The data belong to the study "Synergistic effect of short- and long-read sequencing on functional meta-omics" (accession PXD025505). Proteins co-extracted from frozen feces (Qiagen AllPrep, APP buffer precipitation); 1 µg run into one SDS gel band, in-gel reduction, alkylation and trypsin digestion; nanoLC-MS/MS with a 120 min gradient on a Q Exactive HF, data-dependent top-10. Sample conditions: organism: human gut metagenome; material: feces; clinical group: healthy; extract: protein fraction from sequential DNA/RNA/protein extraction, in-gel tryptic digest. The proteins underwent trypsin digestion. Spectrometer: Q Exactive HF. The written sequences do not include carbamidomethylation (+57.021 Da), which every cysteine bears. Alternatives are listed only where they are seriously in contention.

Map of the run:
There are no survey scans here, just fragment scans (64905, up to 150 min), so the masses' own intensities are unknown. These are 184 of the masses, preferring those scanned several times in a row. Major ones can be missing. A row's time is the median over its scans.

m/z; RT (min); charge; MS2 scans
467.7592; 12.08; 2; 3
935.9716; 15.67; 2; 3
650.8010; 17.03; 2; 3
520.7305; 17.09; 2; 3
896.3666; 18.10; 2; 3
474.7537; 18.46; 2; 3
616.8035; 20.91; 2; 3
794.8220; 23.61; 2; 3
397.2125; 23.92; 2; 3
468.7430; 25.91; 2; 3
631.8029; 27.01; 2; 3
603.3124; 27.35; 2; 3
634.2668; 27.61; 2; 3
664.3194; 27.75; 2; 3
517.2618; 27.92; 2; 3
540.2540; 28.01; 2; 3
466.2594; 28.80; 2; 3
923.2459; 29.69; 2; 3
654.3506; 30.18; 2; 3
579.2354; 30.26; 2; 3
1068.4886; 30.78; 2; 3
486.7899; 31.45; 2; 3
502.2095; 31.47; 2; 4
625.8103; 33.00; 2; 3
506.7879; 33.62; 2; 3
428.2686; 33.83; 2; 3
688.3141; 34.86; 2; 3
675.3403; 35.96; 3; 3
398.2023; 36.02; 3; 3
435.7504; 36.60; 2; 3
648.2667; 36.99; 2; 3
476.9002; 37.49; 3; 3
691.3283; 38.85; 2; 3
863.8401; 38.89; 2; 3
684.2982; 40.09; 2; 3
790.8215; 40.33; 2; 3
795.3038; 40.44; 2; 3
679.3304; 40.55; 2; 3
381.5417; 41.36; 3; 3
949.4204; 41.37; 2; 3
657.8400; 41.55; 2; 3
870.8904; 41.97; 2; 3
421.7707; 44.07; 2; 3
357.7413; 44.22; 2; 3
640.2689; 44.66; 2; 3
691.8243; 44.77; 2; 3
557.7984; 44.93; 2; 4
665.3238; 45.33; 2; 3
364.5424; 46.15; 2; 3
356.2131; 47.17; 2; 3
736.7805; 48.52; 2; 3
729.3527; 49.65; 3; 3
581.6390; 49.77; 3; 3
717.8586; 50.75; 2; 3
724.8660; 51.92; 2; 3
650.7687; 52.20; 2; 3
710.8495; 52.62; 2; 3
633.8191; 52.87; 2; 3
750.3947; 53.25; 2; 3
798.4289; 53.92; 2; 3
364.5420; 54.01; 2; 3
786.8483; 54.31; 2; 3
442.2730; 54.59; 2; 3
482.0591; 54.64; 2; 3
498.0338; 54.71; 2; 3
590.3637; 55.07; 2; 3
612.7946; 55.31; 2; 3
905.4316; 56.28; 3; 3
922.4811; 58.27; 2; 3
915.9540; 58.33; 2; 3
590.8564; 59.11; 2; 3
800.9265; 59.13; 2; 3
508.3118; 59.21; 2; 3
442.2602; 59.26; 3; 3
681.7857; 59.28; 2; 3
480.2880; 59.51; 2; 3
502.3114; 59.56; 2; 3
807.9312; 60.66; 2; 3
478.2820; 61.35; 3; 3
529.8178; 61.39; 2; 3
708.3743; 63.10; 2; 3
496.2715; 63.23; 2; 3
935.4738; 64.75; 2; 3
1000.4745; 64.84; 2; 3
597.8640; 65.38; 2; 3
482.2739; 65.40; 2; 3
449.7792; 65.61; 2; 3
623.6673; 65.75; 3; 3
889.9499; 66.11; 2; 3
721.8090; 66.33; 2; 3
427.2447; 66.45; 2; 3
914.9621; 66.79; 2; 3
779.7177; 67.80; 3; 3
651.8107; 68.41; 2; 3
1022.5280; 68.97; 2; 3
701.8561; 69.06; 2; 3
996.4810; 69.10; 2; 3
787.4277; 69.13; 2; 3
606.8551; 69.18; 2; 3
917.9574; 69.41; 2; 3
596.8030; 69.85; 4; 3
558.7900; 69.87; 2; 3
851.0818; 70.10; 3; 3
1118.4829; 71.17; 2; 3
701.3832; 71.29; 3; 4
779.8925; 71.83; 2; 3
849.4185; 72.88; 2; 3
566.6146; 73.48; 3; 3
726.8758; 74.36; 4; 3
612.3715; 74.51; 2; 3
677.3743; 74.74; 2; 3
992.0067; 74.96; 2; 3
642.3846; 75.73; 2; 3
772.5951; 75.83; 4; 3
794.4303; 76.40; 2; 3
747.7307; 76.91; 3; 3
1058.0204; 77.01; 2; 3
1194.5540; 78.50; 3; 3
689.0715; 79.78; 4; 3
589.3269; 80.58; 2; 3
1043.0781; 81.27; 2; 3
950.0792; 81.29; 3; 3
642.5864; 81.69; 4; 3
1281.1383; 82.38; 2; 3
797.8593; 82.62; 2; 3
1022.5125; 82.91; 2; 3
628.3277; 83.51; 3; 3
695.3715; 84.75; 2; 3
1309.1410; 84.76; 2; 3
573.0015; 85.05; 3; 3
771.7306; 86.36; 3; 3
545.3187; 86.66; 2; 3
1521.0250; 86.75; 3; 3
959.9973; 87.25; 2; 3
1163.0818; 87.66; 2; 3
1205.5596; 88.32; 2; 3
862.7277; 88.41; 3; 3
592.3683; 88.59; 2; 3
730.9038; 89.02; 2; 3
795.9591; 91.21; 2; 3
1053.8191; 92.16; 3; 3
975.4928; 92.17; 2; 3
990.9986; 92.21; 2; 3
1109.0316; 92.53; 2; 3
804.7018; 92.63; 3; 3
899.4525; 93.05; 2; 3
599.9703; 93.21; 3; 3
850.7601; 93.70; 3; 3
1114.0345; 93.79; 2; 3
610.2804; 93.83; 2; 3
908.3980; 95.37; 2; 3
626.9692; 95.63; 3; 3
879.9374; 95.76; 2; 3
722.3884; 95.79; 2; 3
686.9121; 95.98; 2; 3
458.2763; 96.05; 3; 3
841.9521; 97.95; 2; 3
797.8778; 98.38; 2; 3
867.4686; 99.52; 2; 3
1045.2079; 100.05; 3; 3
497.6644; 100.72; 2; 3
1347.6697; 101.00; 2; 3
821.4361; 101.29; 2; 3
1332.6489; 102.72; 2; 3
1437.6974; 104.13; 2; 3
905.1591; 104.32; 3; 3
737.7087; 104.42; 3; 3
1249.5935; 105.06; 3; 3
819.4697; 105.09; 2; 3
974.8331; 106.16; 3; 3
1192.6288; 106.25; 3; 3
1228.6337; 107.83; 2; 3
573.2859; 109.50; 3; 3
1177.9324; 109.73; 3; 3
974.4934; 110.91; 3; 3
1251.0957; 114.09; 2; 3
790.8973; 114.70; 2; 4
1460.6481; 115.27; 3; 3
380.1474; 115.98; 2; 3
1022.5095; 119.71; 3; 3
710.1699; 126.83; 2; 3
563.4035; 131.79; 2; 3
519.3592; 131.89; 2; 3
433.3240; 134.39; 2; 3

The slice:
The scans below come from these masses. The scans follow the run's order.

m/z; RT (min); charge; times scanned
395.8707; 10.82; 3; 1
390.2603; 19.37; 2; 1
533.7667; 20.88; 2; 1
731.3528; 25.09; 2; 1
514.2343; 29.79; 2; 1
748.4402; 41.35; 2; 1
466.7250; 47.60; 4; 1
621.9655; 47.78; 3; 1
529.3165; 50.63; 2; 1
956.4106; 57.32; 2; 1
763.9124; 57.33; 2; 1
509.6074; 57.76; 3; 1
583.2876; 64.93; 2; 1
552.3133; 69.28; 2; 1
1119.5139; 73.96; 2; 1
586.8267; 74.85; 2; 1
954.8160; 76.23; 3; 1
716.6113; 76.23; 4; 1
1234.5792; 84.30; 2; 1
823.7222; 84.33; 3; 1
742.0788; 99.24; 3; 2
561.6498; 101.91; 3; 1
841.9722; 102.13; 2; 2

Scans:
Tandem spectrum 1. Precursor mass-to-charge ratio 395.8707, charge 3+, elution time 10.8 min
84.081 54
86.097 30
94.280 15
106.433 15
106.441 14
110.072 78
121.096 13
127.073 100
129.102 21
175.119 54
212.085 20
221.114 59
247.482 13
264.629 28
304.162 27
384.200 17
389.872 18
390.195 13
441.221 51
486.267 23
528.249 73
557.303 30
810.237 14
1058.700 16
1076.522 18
Fragment ions:
175.119 y1
304.162 y2
441.221 y3
221.114 y3++
528.249 y4
264.629 y4++
486.267 b4
557.303 b5
389.872 prec-H2O+++
390.195 prec-NH3+++
86.097 imm(L/I)
110.072 imm(H)
Putative IDs: {"IRDTATSHER": "almost certain, 99%"}

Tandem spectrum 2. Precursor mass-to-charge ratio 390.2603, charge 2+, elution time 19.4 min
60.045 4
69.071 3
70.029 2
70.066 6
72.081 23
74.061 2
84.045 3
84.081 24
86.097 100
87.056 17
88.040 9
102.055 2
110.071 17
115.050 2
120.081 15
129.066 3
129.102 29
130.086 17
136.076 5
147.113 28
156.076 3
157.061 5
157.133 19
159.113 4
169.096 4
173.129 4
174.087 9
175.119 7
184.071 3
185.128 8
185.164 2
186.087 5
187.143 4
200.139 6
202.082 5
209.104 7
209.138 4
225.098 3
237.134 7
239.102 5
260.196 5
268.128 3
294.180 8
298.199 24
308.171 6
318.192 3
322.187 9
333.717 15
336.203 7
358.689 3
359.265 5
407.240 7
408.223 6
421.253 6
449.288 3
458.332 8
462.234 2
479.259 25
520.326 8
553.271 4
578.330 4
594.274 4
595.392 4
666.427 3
Fragment ions:
147.113 y1
260.196 y2
359.265 y3
458.332 y4
595.392 y5
298.199 y5++
666.427 y6
333.717 y6++
185.128 b2
322.187 b3
421.253 b4
520.326 b5
129.102 y1-H2O
130.086 y1-NH3
157.133 a2
209.104 internal AH
209.138 internal HV-CO
237.134 internal HV
308.171 internal AHV
336.203 internal HVV
407.240 internal AHVV
449.288 internal HVVL
72.081 imm(V)
84.081 imm(K-NH3)
86.097 imm(L/I)
110.071 imm(H)
Putative IDs: {"IAHVVLK": "highly likely, 90%"}

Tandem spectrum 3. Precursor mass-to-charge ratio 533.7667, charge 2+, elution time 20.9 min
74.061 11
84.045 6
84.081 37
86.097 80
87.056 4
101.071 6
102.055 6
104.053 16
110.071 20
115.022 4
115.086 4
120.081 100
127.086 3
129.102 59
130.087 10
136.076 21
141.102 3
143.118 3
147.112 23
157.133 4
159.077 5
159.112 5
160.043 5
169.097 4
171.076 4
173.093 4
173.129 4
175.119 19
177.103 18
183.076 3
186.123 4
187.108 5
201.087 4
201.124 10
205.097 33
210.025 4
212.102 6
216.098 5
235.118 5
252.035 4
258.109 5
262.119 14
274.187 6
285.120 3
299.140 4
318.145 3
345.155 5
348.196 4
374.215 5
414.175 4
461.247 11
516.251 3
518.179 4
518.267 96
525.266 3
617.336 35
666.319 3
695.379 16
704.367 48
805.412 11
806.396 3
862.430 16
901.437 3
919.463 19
Fragment ions:
175.119 y1
374.215 y3
461.247 y4
518.267 y5
617.336 y6
704.367 y7
805.412 y8
862.430 y9
919.463 y10
205.097 b2
262.119 b3
345.155 b4-H2O
177.103 a2
159.077 internal GT
159.112 internal SV-CO
169.097 internal SV-H2O
187.108 internal SV
216.098 internal GGT
74.061 imm(T)
84.045 imm(Q-NH3)
101.071 imm(Q)
120.081 imm(F)
Putative IDs: {"FGGTSVGSAQR": "almost certain, 99%"}

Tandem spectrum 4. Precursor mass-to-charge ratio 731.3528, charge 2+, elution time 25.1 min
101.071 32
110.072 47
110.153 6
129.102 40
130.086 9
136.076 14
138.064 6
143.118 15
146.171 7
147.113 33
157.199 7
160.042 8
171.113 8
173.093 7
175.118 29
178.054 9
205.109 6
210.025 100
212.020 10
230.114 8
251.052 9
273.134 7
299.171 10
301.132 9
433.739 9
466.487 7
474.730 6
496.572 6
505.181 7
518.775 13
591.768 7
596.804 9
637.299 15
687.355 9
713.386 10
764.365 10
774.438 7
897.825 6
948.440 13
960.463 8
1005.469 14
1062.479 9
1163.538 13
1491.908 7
Fragment ions:
147.113 y1
764.365 y7
948.440 y9
474.730 y9++
1005.469 y10
1062.479 y11
1163.538 y12
171.113 b2
299.171 b3
129.102 y1-H2O
130.086 y1-NH3
637.299 y13-H2O++
143.118 a2
101.071 imm(Q)
Putative IDs: {"AVQTGGPSGGCLTEK": "almost certain, 99%"}

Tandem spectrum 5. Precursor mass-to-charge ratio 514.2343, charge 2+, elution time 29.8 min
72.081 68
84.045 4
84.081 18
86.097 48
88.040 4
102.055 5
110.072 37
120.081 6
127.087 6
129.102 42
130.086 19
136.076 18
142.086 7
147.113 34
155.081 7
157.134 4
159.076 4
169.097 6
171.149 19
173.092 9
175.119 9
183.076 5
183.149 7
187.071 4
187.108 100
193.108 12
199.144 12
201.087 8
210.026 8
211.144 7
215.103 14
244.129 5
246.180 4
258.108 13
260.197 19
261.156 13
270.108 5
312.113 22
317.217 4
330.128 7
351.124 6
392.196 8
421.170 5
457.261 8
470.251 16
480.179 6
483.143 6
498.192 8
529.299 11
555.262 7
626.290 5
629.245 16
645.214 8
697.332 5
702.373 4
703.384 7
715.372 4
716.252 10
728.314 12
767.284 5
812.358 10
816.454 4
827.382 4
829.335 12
Fragment ions: no assignments
Putative IDs: unassigned

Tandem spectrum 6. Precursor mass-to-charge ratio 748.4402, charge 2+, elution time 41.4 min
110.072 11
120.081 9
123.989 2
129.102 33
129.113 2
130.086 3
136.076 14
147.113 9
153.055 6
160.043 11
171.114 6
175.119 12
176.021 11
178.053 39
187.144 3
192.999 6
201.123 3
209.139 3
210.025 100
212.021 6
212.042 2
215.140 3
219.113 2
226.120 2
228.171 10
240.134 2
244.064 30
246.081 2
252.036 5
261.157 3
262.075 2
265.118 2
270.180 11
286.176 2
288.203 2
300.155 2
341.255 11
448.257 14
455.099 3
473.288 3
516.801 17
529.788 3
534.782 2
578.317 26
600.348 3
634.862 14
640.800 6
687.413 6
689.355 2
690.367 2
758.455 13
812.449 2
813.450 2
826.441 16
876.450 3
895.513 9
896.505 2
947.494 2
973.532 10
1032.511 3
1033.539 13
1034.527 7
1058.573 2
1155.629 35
Fragment ions:
175.119 y1
473.288 y4
687.413 y6
758.455 y7
895.513 y8
448.257 y8++
1058.573 y9
529.788 y9++
1155.629 y10
578.317 y10++
634.862 y11++
228.171 b2
341.255 b3
286.176 internal ATL
110.072 imm(H)
129.113 imm(R)
136.076 imm(Y)
Putative IDs: {"VKLPYHATLGIQR": "almost certain, 98%"}

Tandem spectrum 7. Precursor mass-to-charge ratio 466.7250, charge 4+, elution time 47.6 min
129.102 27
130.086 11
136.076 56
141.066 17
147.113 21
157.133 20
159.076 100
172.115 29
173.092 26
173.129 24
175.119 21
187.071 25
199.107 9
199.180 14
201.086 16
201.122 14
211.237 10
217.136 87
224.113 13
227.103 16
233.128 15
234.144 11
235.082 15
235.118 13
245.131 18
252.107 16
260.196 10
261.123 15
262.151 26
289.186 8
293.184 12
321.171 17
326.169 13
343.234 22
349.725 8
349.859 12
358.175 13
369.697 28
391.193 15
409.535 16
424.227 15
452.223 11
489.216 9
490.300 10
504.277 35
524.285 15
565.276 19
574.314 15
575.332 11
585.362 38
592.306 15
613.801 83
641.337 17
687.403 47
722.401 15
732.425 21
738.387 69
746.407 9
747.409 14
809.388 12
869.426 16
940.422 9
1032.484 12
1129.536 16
Fragment ions:
175.119 y1
262.151 y2
391.193 y3
504.277 y4
641.337 y5
321.171 y5++
738.387 y6
369.697 y6++
869.426 y7
1032.484 y8
1129.536 y9
565.276 y9++
613.801 y10++
409.535 y10+++
187.071 b2
159.076 a2
173.129 internal SL-CO
201.122 internal SL
224.113 internal NH-CO
233.128 internal PY-CO
235.118 internal HP
252.107 internal NH
261.123 internal PY
358.175 internal PPY
452.223 internal SLNH
489.216 internal PPYM
136.076 imm(Y)
Putative IDs: {"DASLNHPPYMPHLESR": "almost certain, 99%"}

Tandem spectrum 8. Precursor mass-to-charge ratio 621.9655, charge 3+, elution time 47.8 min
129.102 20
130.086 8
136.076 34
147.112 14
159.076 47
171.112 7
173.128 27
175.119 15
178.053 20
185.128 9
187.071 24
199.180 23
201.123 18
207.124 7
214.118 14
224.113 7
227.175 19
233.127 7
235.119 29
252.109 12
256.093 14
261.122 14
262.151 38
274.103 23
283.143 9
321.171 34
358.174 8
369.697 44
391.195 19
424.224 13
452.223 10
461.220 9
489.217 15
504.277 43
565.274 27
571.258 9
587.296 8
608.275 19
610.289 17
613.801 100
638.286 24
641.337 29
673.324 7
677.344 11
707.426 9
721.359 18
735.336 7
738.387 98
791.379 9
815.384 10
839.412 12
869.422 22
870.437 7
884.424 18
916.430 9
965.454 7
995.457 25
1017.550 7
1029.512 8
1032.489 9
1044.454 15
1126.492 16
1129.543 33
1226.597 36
The same neutral mass as scan 7, at another charge and at about the same time. The peaks in common include that scan's y5++, y6, y6++, y7, y8, y9, y9++ and y10++.
Fragment ions:
175.119 y1
262.151 y2
391.195 y3
504.277 y4
641.337 y5
321.171 y5++
738.387 y6
369.697 y6++
869.422 y7
1032.489 y8
1129.543 y9
565.274 y9++
1226.597 y10
613.801 y10++
839.412 y14++
187.071 b2
274.103 b3
638.286 b6
735.336 b7
995.457 b9
1126.492 b10
721.359 y6-NH3
673.324 y11-H2O++
256.093 b3-H2O
159.076 a2
610.289 a6
173.128 internal SL-CO
201.123 internal SL
207.124 internal HP-CO
224.113 internal NH-CO
233.127 internal PY-CO
235.119 internal HP
252.109 internal NH
261.122 internal PY
358.174 internal PPY
452.223 internal SLNH
489.217 internal PPYM
136.076 imm(Y)
Putative IDs: {"DASLNHPPYMPHLESR": "almost certain, 99%"}

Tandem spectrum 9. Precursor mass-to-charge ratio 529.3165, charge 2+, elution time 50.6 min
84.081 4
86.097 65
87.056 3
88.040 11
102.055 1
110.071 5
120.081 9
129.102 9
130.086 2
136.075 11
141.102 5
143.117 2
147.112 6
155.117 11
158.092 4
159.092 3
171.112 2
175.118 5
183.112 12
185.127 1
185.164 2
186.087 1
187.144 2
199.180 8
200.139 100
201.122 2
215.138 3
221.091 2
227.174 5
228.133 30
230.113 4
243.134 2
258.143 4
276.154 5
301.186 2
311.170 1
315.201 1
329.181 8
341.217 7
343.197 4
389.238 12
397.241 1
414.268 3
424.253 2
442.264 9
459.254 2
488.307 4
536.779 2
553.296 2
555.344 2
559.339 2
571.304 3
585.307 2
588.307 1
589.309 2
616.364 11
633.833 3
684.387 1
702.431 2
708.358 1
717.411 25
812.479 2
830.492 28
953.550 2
Fragment ions:
147.112 y1
276.154 y2
389.238 y3
488.307 y4
559.339 y5
616.364 y6
717.411 y7
830.492 y8
228.133 b2
341.217 b3
442.264 b4
129.102 y1-H2O
130.086 y1-NH3
258.143 y2-H2O
812.479 y8-H2O
424.253 b4-H2O
553.296 b6-NH3
87.056 a1
200.139 a2
414.268 a4
143.117 internal AV-CO
171.112 internal AV
187.144 internal IT-CO
199.180 internal II-CO
215.138 internal IT
227.174 internal II
230.113 internal TGA
243.134 internal LE
329.181 internal TGAV
343.197 internal ITGA
84.081 imm(K-NH3)
86.097 imm(L/I)
102.055 imm(E)
Putative IDs: {"NIITGAVLEK": "almost certain, 99%"}

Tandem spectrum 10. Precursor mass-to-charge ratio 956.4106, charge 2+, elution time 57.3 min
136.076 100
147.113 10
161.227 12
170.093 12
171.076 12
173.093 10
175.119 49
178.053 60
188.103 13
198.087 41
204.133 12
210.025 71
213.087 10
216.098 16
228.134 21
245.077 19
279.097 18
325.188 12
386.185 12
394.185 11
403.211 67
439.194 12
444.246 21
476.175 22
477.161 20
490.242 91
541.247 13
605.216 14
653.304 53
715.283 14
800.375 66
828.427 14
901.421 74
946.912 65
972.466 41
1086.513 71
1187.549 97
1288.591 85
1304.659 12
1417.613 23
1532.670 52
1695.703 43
Fragment ions:
175.119 y1
403.211 y3
490.242 y4
653.304 y5
800.375 y6
901.421 y7
972.466 y8
1086.513 y9
1187.549 y10
1288.591 y11
1532.670 y13
1695.703 y14
216.098 b2
386.185 y3-NH3
198.087 b2-H2O
476.175 b4-H2O
477.161 b4-NH3
605.216 b5-H2O
188.103 a2
946.912 prec-H2O++
173.093 internal AT
245.077 internal DE
279.097 internal YD
136.076 imm(Y)
Putative IDs: {"QSYDETTNATFYSPMR isolated at M+1": "almost certain, 99%"}

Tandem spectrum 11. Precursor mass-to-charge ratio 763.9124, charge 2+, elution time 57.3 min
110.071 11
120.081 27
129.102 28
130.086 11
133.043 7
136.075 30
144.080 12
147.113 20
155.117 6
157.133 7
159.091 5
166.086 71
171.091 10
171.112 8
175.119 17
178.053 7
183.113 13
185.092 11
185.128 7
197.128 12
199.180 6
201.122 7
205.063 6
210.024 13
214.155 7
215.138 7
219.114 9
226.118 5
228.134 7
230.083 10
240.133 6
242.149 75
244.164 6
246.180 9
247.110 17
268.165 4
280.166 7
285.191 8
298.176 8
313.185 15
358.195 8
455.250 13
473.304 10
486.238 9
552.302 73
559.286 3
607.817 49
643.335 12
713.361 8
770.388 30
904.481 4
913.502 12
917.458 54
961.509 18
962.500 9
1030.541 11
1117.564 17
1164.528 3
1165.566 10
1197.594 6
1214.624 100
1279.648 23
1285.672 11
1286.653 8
Fragment ions:
175.119 y1
486.238 y4
713.361 y6
770.388 y7
917.458 y8
1030.541 y9
1117.564 y10
559.286 y10++
1214.624 y11
607.817 y11++
1285.672 y12
643.335 y12++
242.149 b3
313.185 b4
1197.594 y11-NH3
214.155 a3
285.191 a4
157.133 internal AI-CO
183.113 internal SI-H2O
185.092 internal PS
185.128 internal AI
201.122 internal SI
228.134 internal NI
280.166 internal PSI-H2O
298.176 internal PSI
110.071 imm(H)
120.081 imm(F)
Putative IDs: {"GAIAPSIFGNISSHR": "highly likely, 90%"}

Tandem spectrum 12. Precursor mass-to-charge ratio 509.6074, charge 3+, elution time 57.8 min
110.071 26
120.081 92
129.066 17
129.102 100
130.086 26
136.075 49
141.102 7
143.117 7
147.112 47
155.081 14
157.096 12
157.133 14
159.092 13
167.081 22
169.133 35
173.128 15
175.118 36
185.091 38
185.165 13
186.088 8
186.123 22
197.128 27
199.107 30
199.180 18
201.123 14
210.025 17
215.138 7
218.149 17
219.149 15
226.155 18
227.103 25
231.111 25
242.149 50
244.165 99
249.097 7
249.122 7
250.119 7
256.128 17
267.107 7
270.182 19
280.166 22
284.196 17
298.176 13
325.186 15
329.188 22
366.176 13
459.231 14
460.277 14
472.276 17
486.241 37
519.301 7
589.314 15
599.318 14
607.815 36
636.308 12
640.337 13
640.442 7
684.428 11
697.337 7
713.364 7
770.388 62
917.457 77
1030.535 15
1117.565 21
The same neutral mass as scan 11, at another charge and at about the same time. The peaks in common include that scan's y1, y4, y6, y7, y8, y9, y10 and y11++.
Fragment ions:
175.118 y1
486.241 y4
599.318 y5
713.364 y6
770.388 y7
917.457 y8
459.231 y8++
1030.535 y9
1117.565 y10
607.815 y11++
129.066 b2
242.149 b3
256.128 internal APS
280.166 internal PSI-H2O
298.176 internal PSI
110.071 imm(H)
120.081 imm(F)
Putative IDs: {"GAIAPSIFGNISSHR": "almost certain, 99%"}

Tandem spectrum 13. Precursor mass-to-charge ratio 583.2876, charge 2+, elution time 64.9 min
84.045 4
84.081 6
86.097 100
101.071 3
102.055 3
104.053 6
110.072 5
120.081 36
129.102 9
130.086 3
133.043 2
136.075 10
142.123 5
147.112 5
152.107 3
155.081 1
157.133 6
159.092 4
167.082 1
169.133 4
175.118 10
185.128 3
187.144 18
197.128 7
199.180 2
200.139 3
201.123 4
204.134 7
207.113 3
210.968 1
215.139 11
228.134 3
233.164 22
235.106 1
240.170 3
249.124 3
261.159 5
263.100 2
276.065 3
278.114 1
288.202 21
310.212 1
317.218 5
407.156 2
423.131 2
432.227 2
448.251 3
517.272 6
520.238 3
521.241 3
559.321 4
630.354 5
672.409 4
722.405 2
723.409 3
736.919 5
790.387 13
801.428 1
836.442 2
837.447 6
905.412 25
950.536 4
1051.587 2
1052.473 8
Fragment ions:
175.118 y1
288.202 y2
517.272 y4
630.354 y5
790.387 y6
905.412 y7
1052.473 y8
261.159 b2
233.164 a2
200.139 internal LN-CO
228.134 internal LN
235.106 internal FD-CO
263.100 internal FD
276.065 internal DC
423.131 internal FDC
86.097 imm(L/I)
120.081 imm(F)
133.043 imm(C(cam))
Putative IDs: {"IFDCLNDIR": "about even, 50%", "IFDCLNDLR": "about even, 50%"}
The I/L forms fit the peaks equally well.

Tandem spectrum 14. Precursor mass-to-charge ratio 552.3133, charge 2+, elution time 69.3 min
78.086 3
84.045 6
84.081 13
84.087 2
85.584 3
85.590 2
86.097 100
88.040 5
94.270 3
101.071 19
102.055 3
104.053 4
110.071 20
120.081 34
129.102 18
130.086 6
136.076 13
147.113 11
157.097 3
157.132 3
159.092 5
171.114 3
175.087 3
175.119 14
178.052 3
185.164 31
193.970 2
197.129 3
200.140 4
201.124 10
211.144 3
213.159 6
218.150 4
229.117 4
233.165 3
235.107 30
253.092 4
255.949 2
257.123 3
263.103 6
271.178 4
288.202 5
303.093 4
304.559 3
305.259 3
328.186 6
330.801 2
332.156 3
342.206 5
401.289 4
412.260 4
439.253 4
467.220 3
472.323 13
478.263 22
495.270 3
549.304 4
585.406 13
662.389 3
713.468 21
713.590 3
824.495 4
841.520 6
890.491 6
Fragment ions:
175.119 y1
288.202 y2
401.289 y3
472.323 y4
585.406 y5
713.468 y6
841.520 y7
263.103 b2
271.178 y2-NH3
824.495 y7-NH3
88.040 a1
235.107 a2
257.123 internal QQ
84.045 imm(Q-NH3)
86.097 imm(L/I)
101.071 imm(Q)
120.081 imm(F)
Putative IDs: {"DFQQLAIIR": "almost certain, 99%"}
Apparently also in the isolation window: VIDLLAPYAK (2+), giving y1 147.113, b2 213.159, y2 218.150, b3 328.186, y4 478.263, y5 549.304, y6 662.389, y8 890.491

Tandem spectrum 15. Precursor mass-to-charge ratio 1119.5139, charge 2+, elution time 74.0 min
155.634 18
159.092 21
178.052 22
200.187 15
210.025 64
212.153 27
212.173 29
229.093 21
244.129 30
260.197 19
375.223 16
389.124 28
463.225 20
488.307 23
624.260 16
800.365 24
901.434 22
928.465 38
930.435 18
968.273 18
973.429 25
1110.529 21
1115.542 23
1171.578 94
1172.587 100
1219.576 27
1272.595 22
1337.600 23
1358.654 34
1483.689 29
Fragment ions: no assignments
Putative IDs: no reliable match

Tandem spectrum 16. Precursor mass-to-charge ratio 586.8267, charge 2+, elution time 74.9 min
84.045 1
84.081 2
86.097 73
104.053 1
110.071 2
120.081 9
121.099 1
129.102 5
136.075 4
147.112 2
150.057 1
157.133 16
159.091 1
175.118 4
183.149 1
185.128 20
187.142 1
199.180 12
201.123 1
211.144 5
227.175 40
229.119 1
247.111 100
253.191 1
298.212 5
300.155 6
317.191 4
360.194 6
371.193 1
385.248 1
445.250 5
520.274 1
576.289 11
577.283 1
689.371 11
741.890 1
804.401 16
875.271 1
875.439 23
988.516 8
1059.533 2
Fragment ions:
175.118 y1
317.191 y3
445.250 y4
576.289 y5
689.371 y6
804.401 y7
875.439 y8
988.516 y9
185.128 b2
298.212 b3
157.133 a2
201.123 internal DI-CO
229.119 internal DI
300.155 internal IAD
371.193 internal AIAD
84.045 imm(Q-NH3)
86.097 imm(L/I)
104.053 imm(M)
Putative IDs: {"LAIADIMQAAR": "almost certain, 99%"}

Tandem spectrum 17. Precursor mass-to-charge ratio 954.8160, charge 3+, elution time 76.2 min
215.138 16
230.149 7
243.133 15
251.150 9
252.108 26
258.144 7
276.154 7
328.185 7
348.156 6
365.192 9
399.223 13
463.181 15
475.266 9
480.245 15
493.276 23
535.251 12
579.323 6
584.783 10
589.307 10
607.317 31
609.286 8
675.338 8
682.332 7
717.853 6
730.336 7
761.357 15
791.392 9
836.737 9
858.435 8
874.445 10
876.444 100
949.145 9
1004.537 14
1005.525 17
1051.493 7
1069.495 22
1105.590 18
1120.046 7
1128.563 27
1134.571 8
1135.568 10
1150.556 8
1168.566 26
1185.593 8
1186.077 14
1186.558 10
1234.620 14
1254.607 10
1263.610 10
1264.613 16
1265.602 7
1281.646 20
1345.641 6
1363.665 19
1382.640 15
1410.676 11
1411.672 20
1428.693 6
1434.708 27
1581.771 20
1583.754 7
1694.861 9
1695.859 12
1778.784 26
Fragment ions:
276.154 y2
480.245 y4
609.286 y5
876.444 y8
1004.537 y9
1105.590 y10
1234.620 y11
1363.665 y12
682.332 y12++
1434.708 y13
717.853 y13++
1581.771 y14
1694.861 y15
1128.563 y20++
1185.593 y21++
243.133 b2
493.276 b4
607.317 b5
791.392 b7
1069.495 b9
535.251 b9++
1168.566 b10
584.783 b10++
1281.646 b11
1428.693 b12
258.144 y2-H2O
858.435 y8-H2O
1345.641 y12-H2O
1120.046 y20-NH3++
475.266 b4-H2O
589.307 b5-H2O
1051.493 b9-H2O
1150.556 b10-H2O
1264.613 b11-NH3
1411.672 b12-NH3
215.138 a2
579.323 a5
949.145 prec-NH3+++
230.149 internal TK
251.150 internal IH
252.108 internal HN
328.185 internal DVL
348.156 internal PSY
365.192 internal IHN
463.181 internal PSYD
1695.859 y15 iso1
Putative IDs: {"EIIHNPSYDVLFAEETKPGLEGFEK": "more likely than not, 65%", "EILHNPSYDVLFAEETKPGLEGFEK": "less likely, 30%"}
The I/L forms fit the peaks equally well.
Apparently also in the isolation window: AVLDVFEEGTEASAATAVK (2+), giving b4 399.223, y11 1005.525, y13 1263.610, y14 1410.676

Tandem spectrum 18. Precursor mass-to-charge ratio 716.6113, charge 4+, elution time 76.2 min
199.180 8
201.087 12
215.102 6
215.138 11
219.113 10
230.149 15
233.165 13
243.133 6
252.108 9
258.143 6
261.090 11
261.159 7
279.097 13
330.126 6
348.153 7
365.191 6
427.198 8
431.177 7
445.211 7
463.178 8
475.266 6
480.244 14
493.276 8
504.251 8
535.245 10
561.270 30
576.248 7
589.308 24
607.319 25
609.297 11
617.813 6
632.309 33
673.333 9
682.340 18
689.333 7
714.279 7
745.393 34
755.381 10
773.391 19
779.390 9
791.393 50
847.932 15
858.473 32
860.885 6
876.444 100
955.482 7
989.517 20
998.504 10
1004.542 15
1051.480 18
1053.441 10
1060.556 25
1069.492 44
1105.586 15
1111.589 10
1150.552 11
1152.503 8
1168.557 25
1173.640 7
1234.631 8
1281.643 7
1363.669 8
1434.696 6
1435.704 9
Fragment ions:
480.244 y4
779.390 y7
876.444 y8
1004.542 y9
1105.586 y10
1234.631 y11
617.813 y11++
1363.669 y12
682.340 y12++
1434.696 y13
847.932 y15++
243.133 b2
493.276 b4
607.319 b5
791.393 b7
1069.492 b9
535.245 b9++
1168.557 b10
1281.643 b11
258.143 y2-H2O
673.333 y12-H2O++
475.266 b4-H2O
589.308 b5-H2O
773.391 b7-H2O
1051.480 b9-H2O
1150.552 b10-H2O
215.138 a2
201.087 internal AE
215.102 internal DV
219.113 internal FA
230.149 internal TK
233.165 internal LF-CO
252.108 internal HN
261.159 internal LF
279.097 internal YD
330.126 internal AEE
348.153 internal PSY
365.191 internal IHN
431.177 internal AEET
463.178 internal PSYD
1435.704 y13 iso1
Putative IDs: {"EIIHNPSYDVLFAEETKPGLEGFEK isolated at M+1": "more likely than not, 80%", "EILHNPSYDVLFAEETKPGLEGFEK isolated at M+1": "less likely, 20%"}
The I/L forms fit the peaks equally well.

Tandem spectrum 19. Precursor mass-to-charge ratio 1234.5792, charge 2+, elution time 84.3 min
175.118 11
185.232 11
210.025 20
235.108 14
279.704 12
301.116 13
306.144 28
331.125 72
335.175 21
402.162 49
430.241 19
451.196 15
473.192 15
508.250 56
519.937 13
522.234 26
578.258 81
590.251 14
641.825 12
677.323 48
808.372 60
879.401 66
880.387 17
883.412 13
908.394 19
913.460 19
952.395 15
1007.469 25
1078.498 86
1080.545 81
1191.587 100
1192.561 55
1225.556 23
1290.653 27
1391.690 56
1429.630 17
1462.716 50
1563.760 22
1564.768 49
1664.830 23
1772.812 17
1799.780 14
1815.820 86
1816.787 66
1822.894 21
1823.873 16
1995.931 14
Fragment ions:
335.175 y3
578.258 y5
677.323 y6
808.372 y7
879.401 y8
1007.469 y9
1078.498 y10
1191.587 y11
1290.653 y12
1391.690 y13
1462.716 y14
1563.760 y15
1664.830 y16
1822.894 y18
331.125 b3
402.162 b4
473.192 b5
1772.812 b19-H2O
1225.556 prec-NH3++
301.116 internal NDA
1564.768 y15 iso1
Putative IDs: {"TNDAAGDGTTTATVLAQAMVNEGMK isolated at M+1": "almost certain, 99%"}

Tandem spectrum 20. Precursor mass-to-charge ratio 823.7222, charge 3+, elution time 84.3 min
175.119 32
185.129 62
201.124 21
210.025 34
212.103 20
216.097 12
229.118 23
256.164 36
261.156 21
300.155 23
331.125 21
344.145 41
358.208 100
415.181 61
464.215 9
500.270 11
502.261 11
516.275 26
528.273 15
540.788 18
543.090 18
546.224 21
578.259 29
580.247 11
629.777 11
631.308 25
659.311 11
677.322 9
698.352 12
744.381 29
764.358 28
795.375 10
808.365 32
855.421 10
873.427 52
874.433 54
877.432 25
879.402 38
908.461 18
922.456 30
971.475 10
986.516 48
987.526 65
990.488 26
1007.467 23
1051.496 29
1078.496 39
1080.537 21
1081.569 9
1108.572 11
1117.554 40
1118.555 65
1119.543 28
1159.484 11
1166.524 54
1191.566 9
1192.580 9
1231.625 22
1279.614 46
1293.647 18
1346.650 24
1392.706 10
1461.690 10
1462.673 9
Fragment ions:
464.215 y4
578.259 y5
677.322 y6
808.365 y7
879.402 y8
1007.467 y9
1078.496 y10
1191.566 y11
216.097 b2
331.125 b3
659.311 y6-H2O
874.433 y17-H2O++
1159.484 b13-H2O
Putative IDs: {"TNDAAGDGTTTATVLAQAMVNEGMK isolated at M+2": "highly likely, 90%"}

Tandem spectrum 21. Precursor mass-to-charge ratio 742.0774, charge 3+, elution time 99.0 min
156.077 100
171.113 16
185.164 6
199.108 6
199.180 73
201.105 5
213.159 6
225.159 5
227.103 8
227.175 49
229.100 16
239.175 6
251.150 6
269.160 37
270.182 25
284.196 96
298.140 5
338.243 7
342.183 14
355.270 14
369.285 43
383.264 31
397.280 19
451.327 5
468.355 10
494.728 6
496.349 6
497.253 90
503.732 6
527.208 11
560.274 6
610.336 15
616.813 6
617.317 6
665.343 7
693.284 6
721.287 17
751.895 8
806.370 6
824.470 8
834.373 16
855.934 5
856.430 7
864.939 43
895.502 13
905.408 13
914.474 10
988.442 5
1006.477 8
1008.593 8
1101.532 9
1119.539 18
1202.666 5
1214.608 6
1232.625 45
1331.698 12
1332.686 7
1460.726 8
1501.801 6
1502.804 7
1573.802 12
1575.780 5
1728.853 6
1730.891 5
Fragment ions:
156.077 y1
269.160 y2
497.253 y4
610.336 y5
824.470 y7
895.502 y8
1008.593 y9
1202.666 y11
751.895 y14++
864.939 y16++
914.474 y17++
227.175 b2
284.196 b3
397.280 b4
496.349 b5
1501.801 b15
251.150 y2-H2O
855.934 y16-H2O++
856.430 y16-NH3++
199.180 a2
369.285 a4
468.355 a5
171.113 internal LG
185.164 internal IV-CO
199.108 internal PE-CO
201.105 internal PM-CO
213.159 internal IV
227.103 internal PE
229.100 internal PM
270.182 internal GIV
298.140 internal PEA
342.183 internal LPM
383.264 internal LGIV
527.208 internal PEAND
1502.804 b15 iso1
Putative IDs: {"LLGIVPEANDGHLATLLPMLH": "almost certain, 99%"}

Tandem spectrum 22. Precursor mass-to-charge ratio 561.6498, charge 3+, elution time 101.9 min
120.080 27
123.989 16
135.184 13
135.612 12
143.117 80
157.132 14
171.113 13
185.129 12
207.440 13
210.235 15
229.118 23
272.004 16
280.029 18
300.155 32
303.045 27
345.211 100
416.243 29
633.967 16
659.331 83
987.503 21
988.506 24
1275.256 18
Fragment ions:
345.211 y3
416.243 y4
659.331 y6
987.503 y10
171.113 b2
143.117 a2
157.132 internal AI-CO
185.129 internal AI
229.118 internal ID
300.155 internal IDA
988.506 y10 iso1
Putative IDs: {"GIIDAILSGAINEAPTK": "highly likely, 90%"}

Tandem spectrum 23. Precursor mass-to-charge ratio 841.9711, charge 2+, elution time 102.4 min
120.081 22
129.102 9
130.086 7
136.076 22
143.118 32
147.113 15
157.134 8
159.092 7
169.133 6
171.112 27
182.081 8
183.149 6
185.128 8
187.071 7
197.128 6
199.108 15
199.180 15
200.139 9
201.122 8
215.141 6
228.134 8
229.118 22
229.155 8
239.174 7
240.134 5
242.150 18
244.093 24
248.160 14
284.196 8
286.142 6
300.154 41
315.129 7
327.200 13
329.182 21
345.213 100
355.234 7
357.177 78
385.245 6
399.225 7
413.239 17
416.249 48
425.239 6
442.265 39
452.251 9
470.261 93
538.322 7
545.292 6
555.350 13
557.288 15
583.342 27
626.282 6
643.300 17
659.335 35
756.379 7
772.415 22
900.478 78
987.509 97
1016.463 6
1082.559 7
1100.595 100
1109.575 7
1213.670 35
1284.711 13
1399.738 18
Same neutral mass as scan 22, at another charge and at about the same time. The peaks in common include scan 22's b2, y3, y4, y6 and y10.
Fragment ions:
147.113 y1
248.160 y2
345.213 y3
416.249 y4
545.292 y5
659.335 y6
772.415 y7
900.478 y9
987.509 y10
1100.595 y11
1213.670 y12
1284.711 y13
1399.738 y14
171.112 b2
284.196 b3
399.225 b4
470.261 b5
583.342 b6
129.102 y1-H2O
130.086 y1-NH3
327.200 y3-H2O
452.251 b5-H2O
143.118 a2
442.265 a5
555.350 a6
157.134 internal AI-CO
185.128 internal AI
187.071 internal DA
199.108 internal PT
200.139 internal IN-CO
201.122 internal LS
228.134 internal IN
229.118 internal ID
242.150 internal GAI
244.093 internal NE
300.154 internal IDA
315.129 internal NEA
329.182 internal LSGA
357.177 internal INE
385.245 internal AILS
413.239 internal IIDA
Putative IDs: {"GIIDAILSGAINEAPTK": "almost certain, 99%"}

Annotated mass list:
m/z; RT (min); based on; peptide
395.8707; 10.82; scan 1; IRDTATSHER
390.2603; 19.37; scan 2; IAHVVLK
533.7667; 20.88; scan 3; FGGTSVGSAQR
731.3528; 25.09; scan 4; AVQTGGPSGGCLTEK
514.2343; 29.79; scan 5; unassigned
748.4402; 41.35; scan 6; VKLPYHATLGIQR
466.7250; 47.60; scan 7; DASLNHPPYMPHLESR
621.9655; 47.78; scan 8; DASLNHPPYMPHLESR
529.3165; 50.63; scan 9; NIITGAVLEK
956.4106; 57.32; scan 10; QSYDETTNATFYSPMR isolated at M+1
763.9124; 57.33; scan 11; GAIAPSIFGNISSHR
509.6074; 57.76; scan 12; GAIAPSIFGNISSHR
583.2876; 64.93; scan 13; IFDCLNDIR (I or L uncertain)
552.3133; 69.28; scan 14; DFQQLAIIR
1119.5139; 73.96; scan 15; unassigned
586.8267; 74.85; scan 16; LAIADIMQAAR
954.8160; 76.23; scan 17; EIIHNPSYDVLFAEETKPGLEGFEK (I or L uncertain)
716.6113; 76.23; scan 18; EIIHNPSYDVLFAEETKPGLEGFEK isolated at M+1 (I or L uncertain)
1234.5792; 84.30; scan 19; TNDAAGDGTTTATVLAQAMVNEGMK isolated at M+1
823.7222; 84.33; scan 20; TNDAAGDGTTTATVLAQAMVNEGMK isolated at M+2
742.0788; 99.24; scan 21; LLGIVPEANDGHLATLLPMLH
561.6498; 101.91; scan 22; GIIDAILSGAINEAPTK
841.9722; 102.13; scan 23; GIIDAILSGAINEAPTK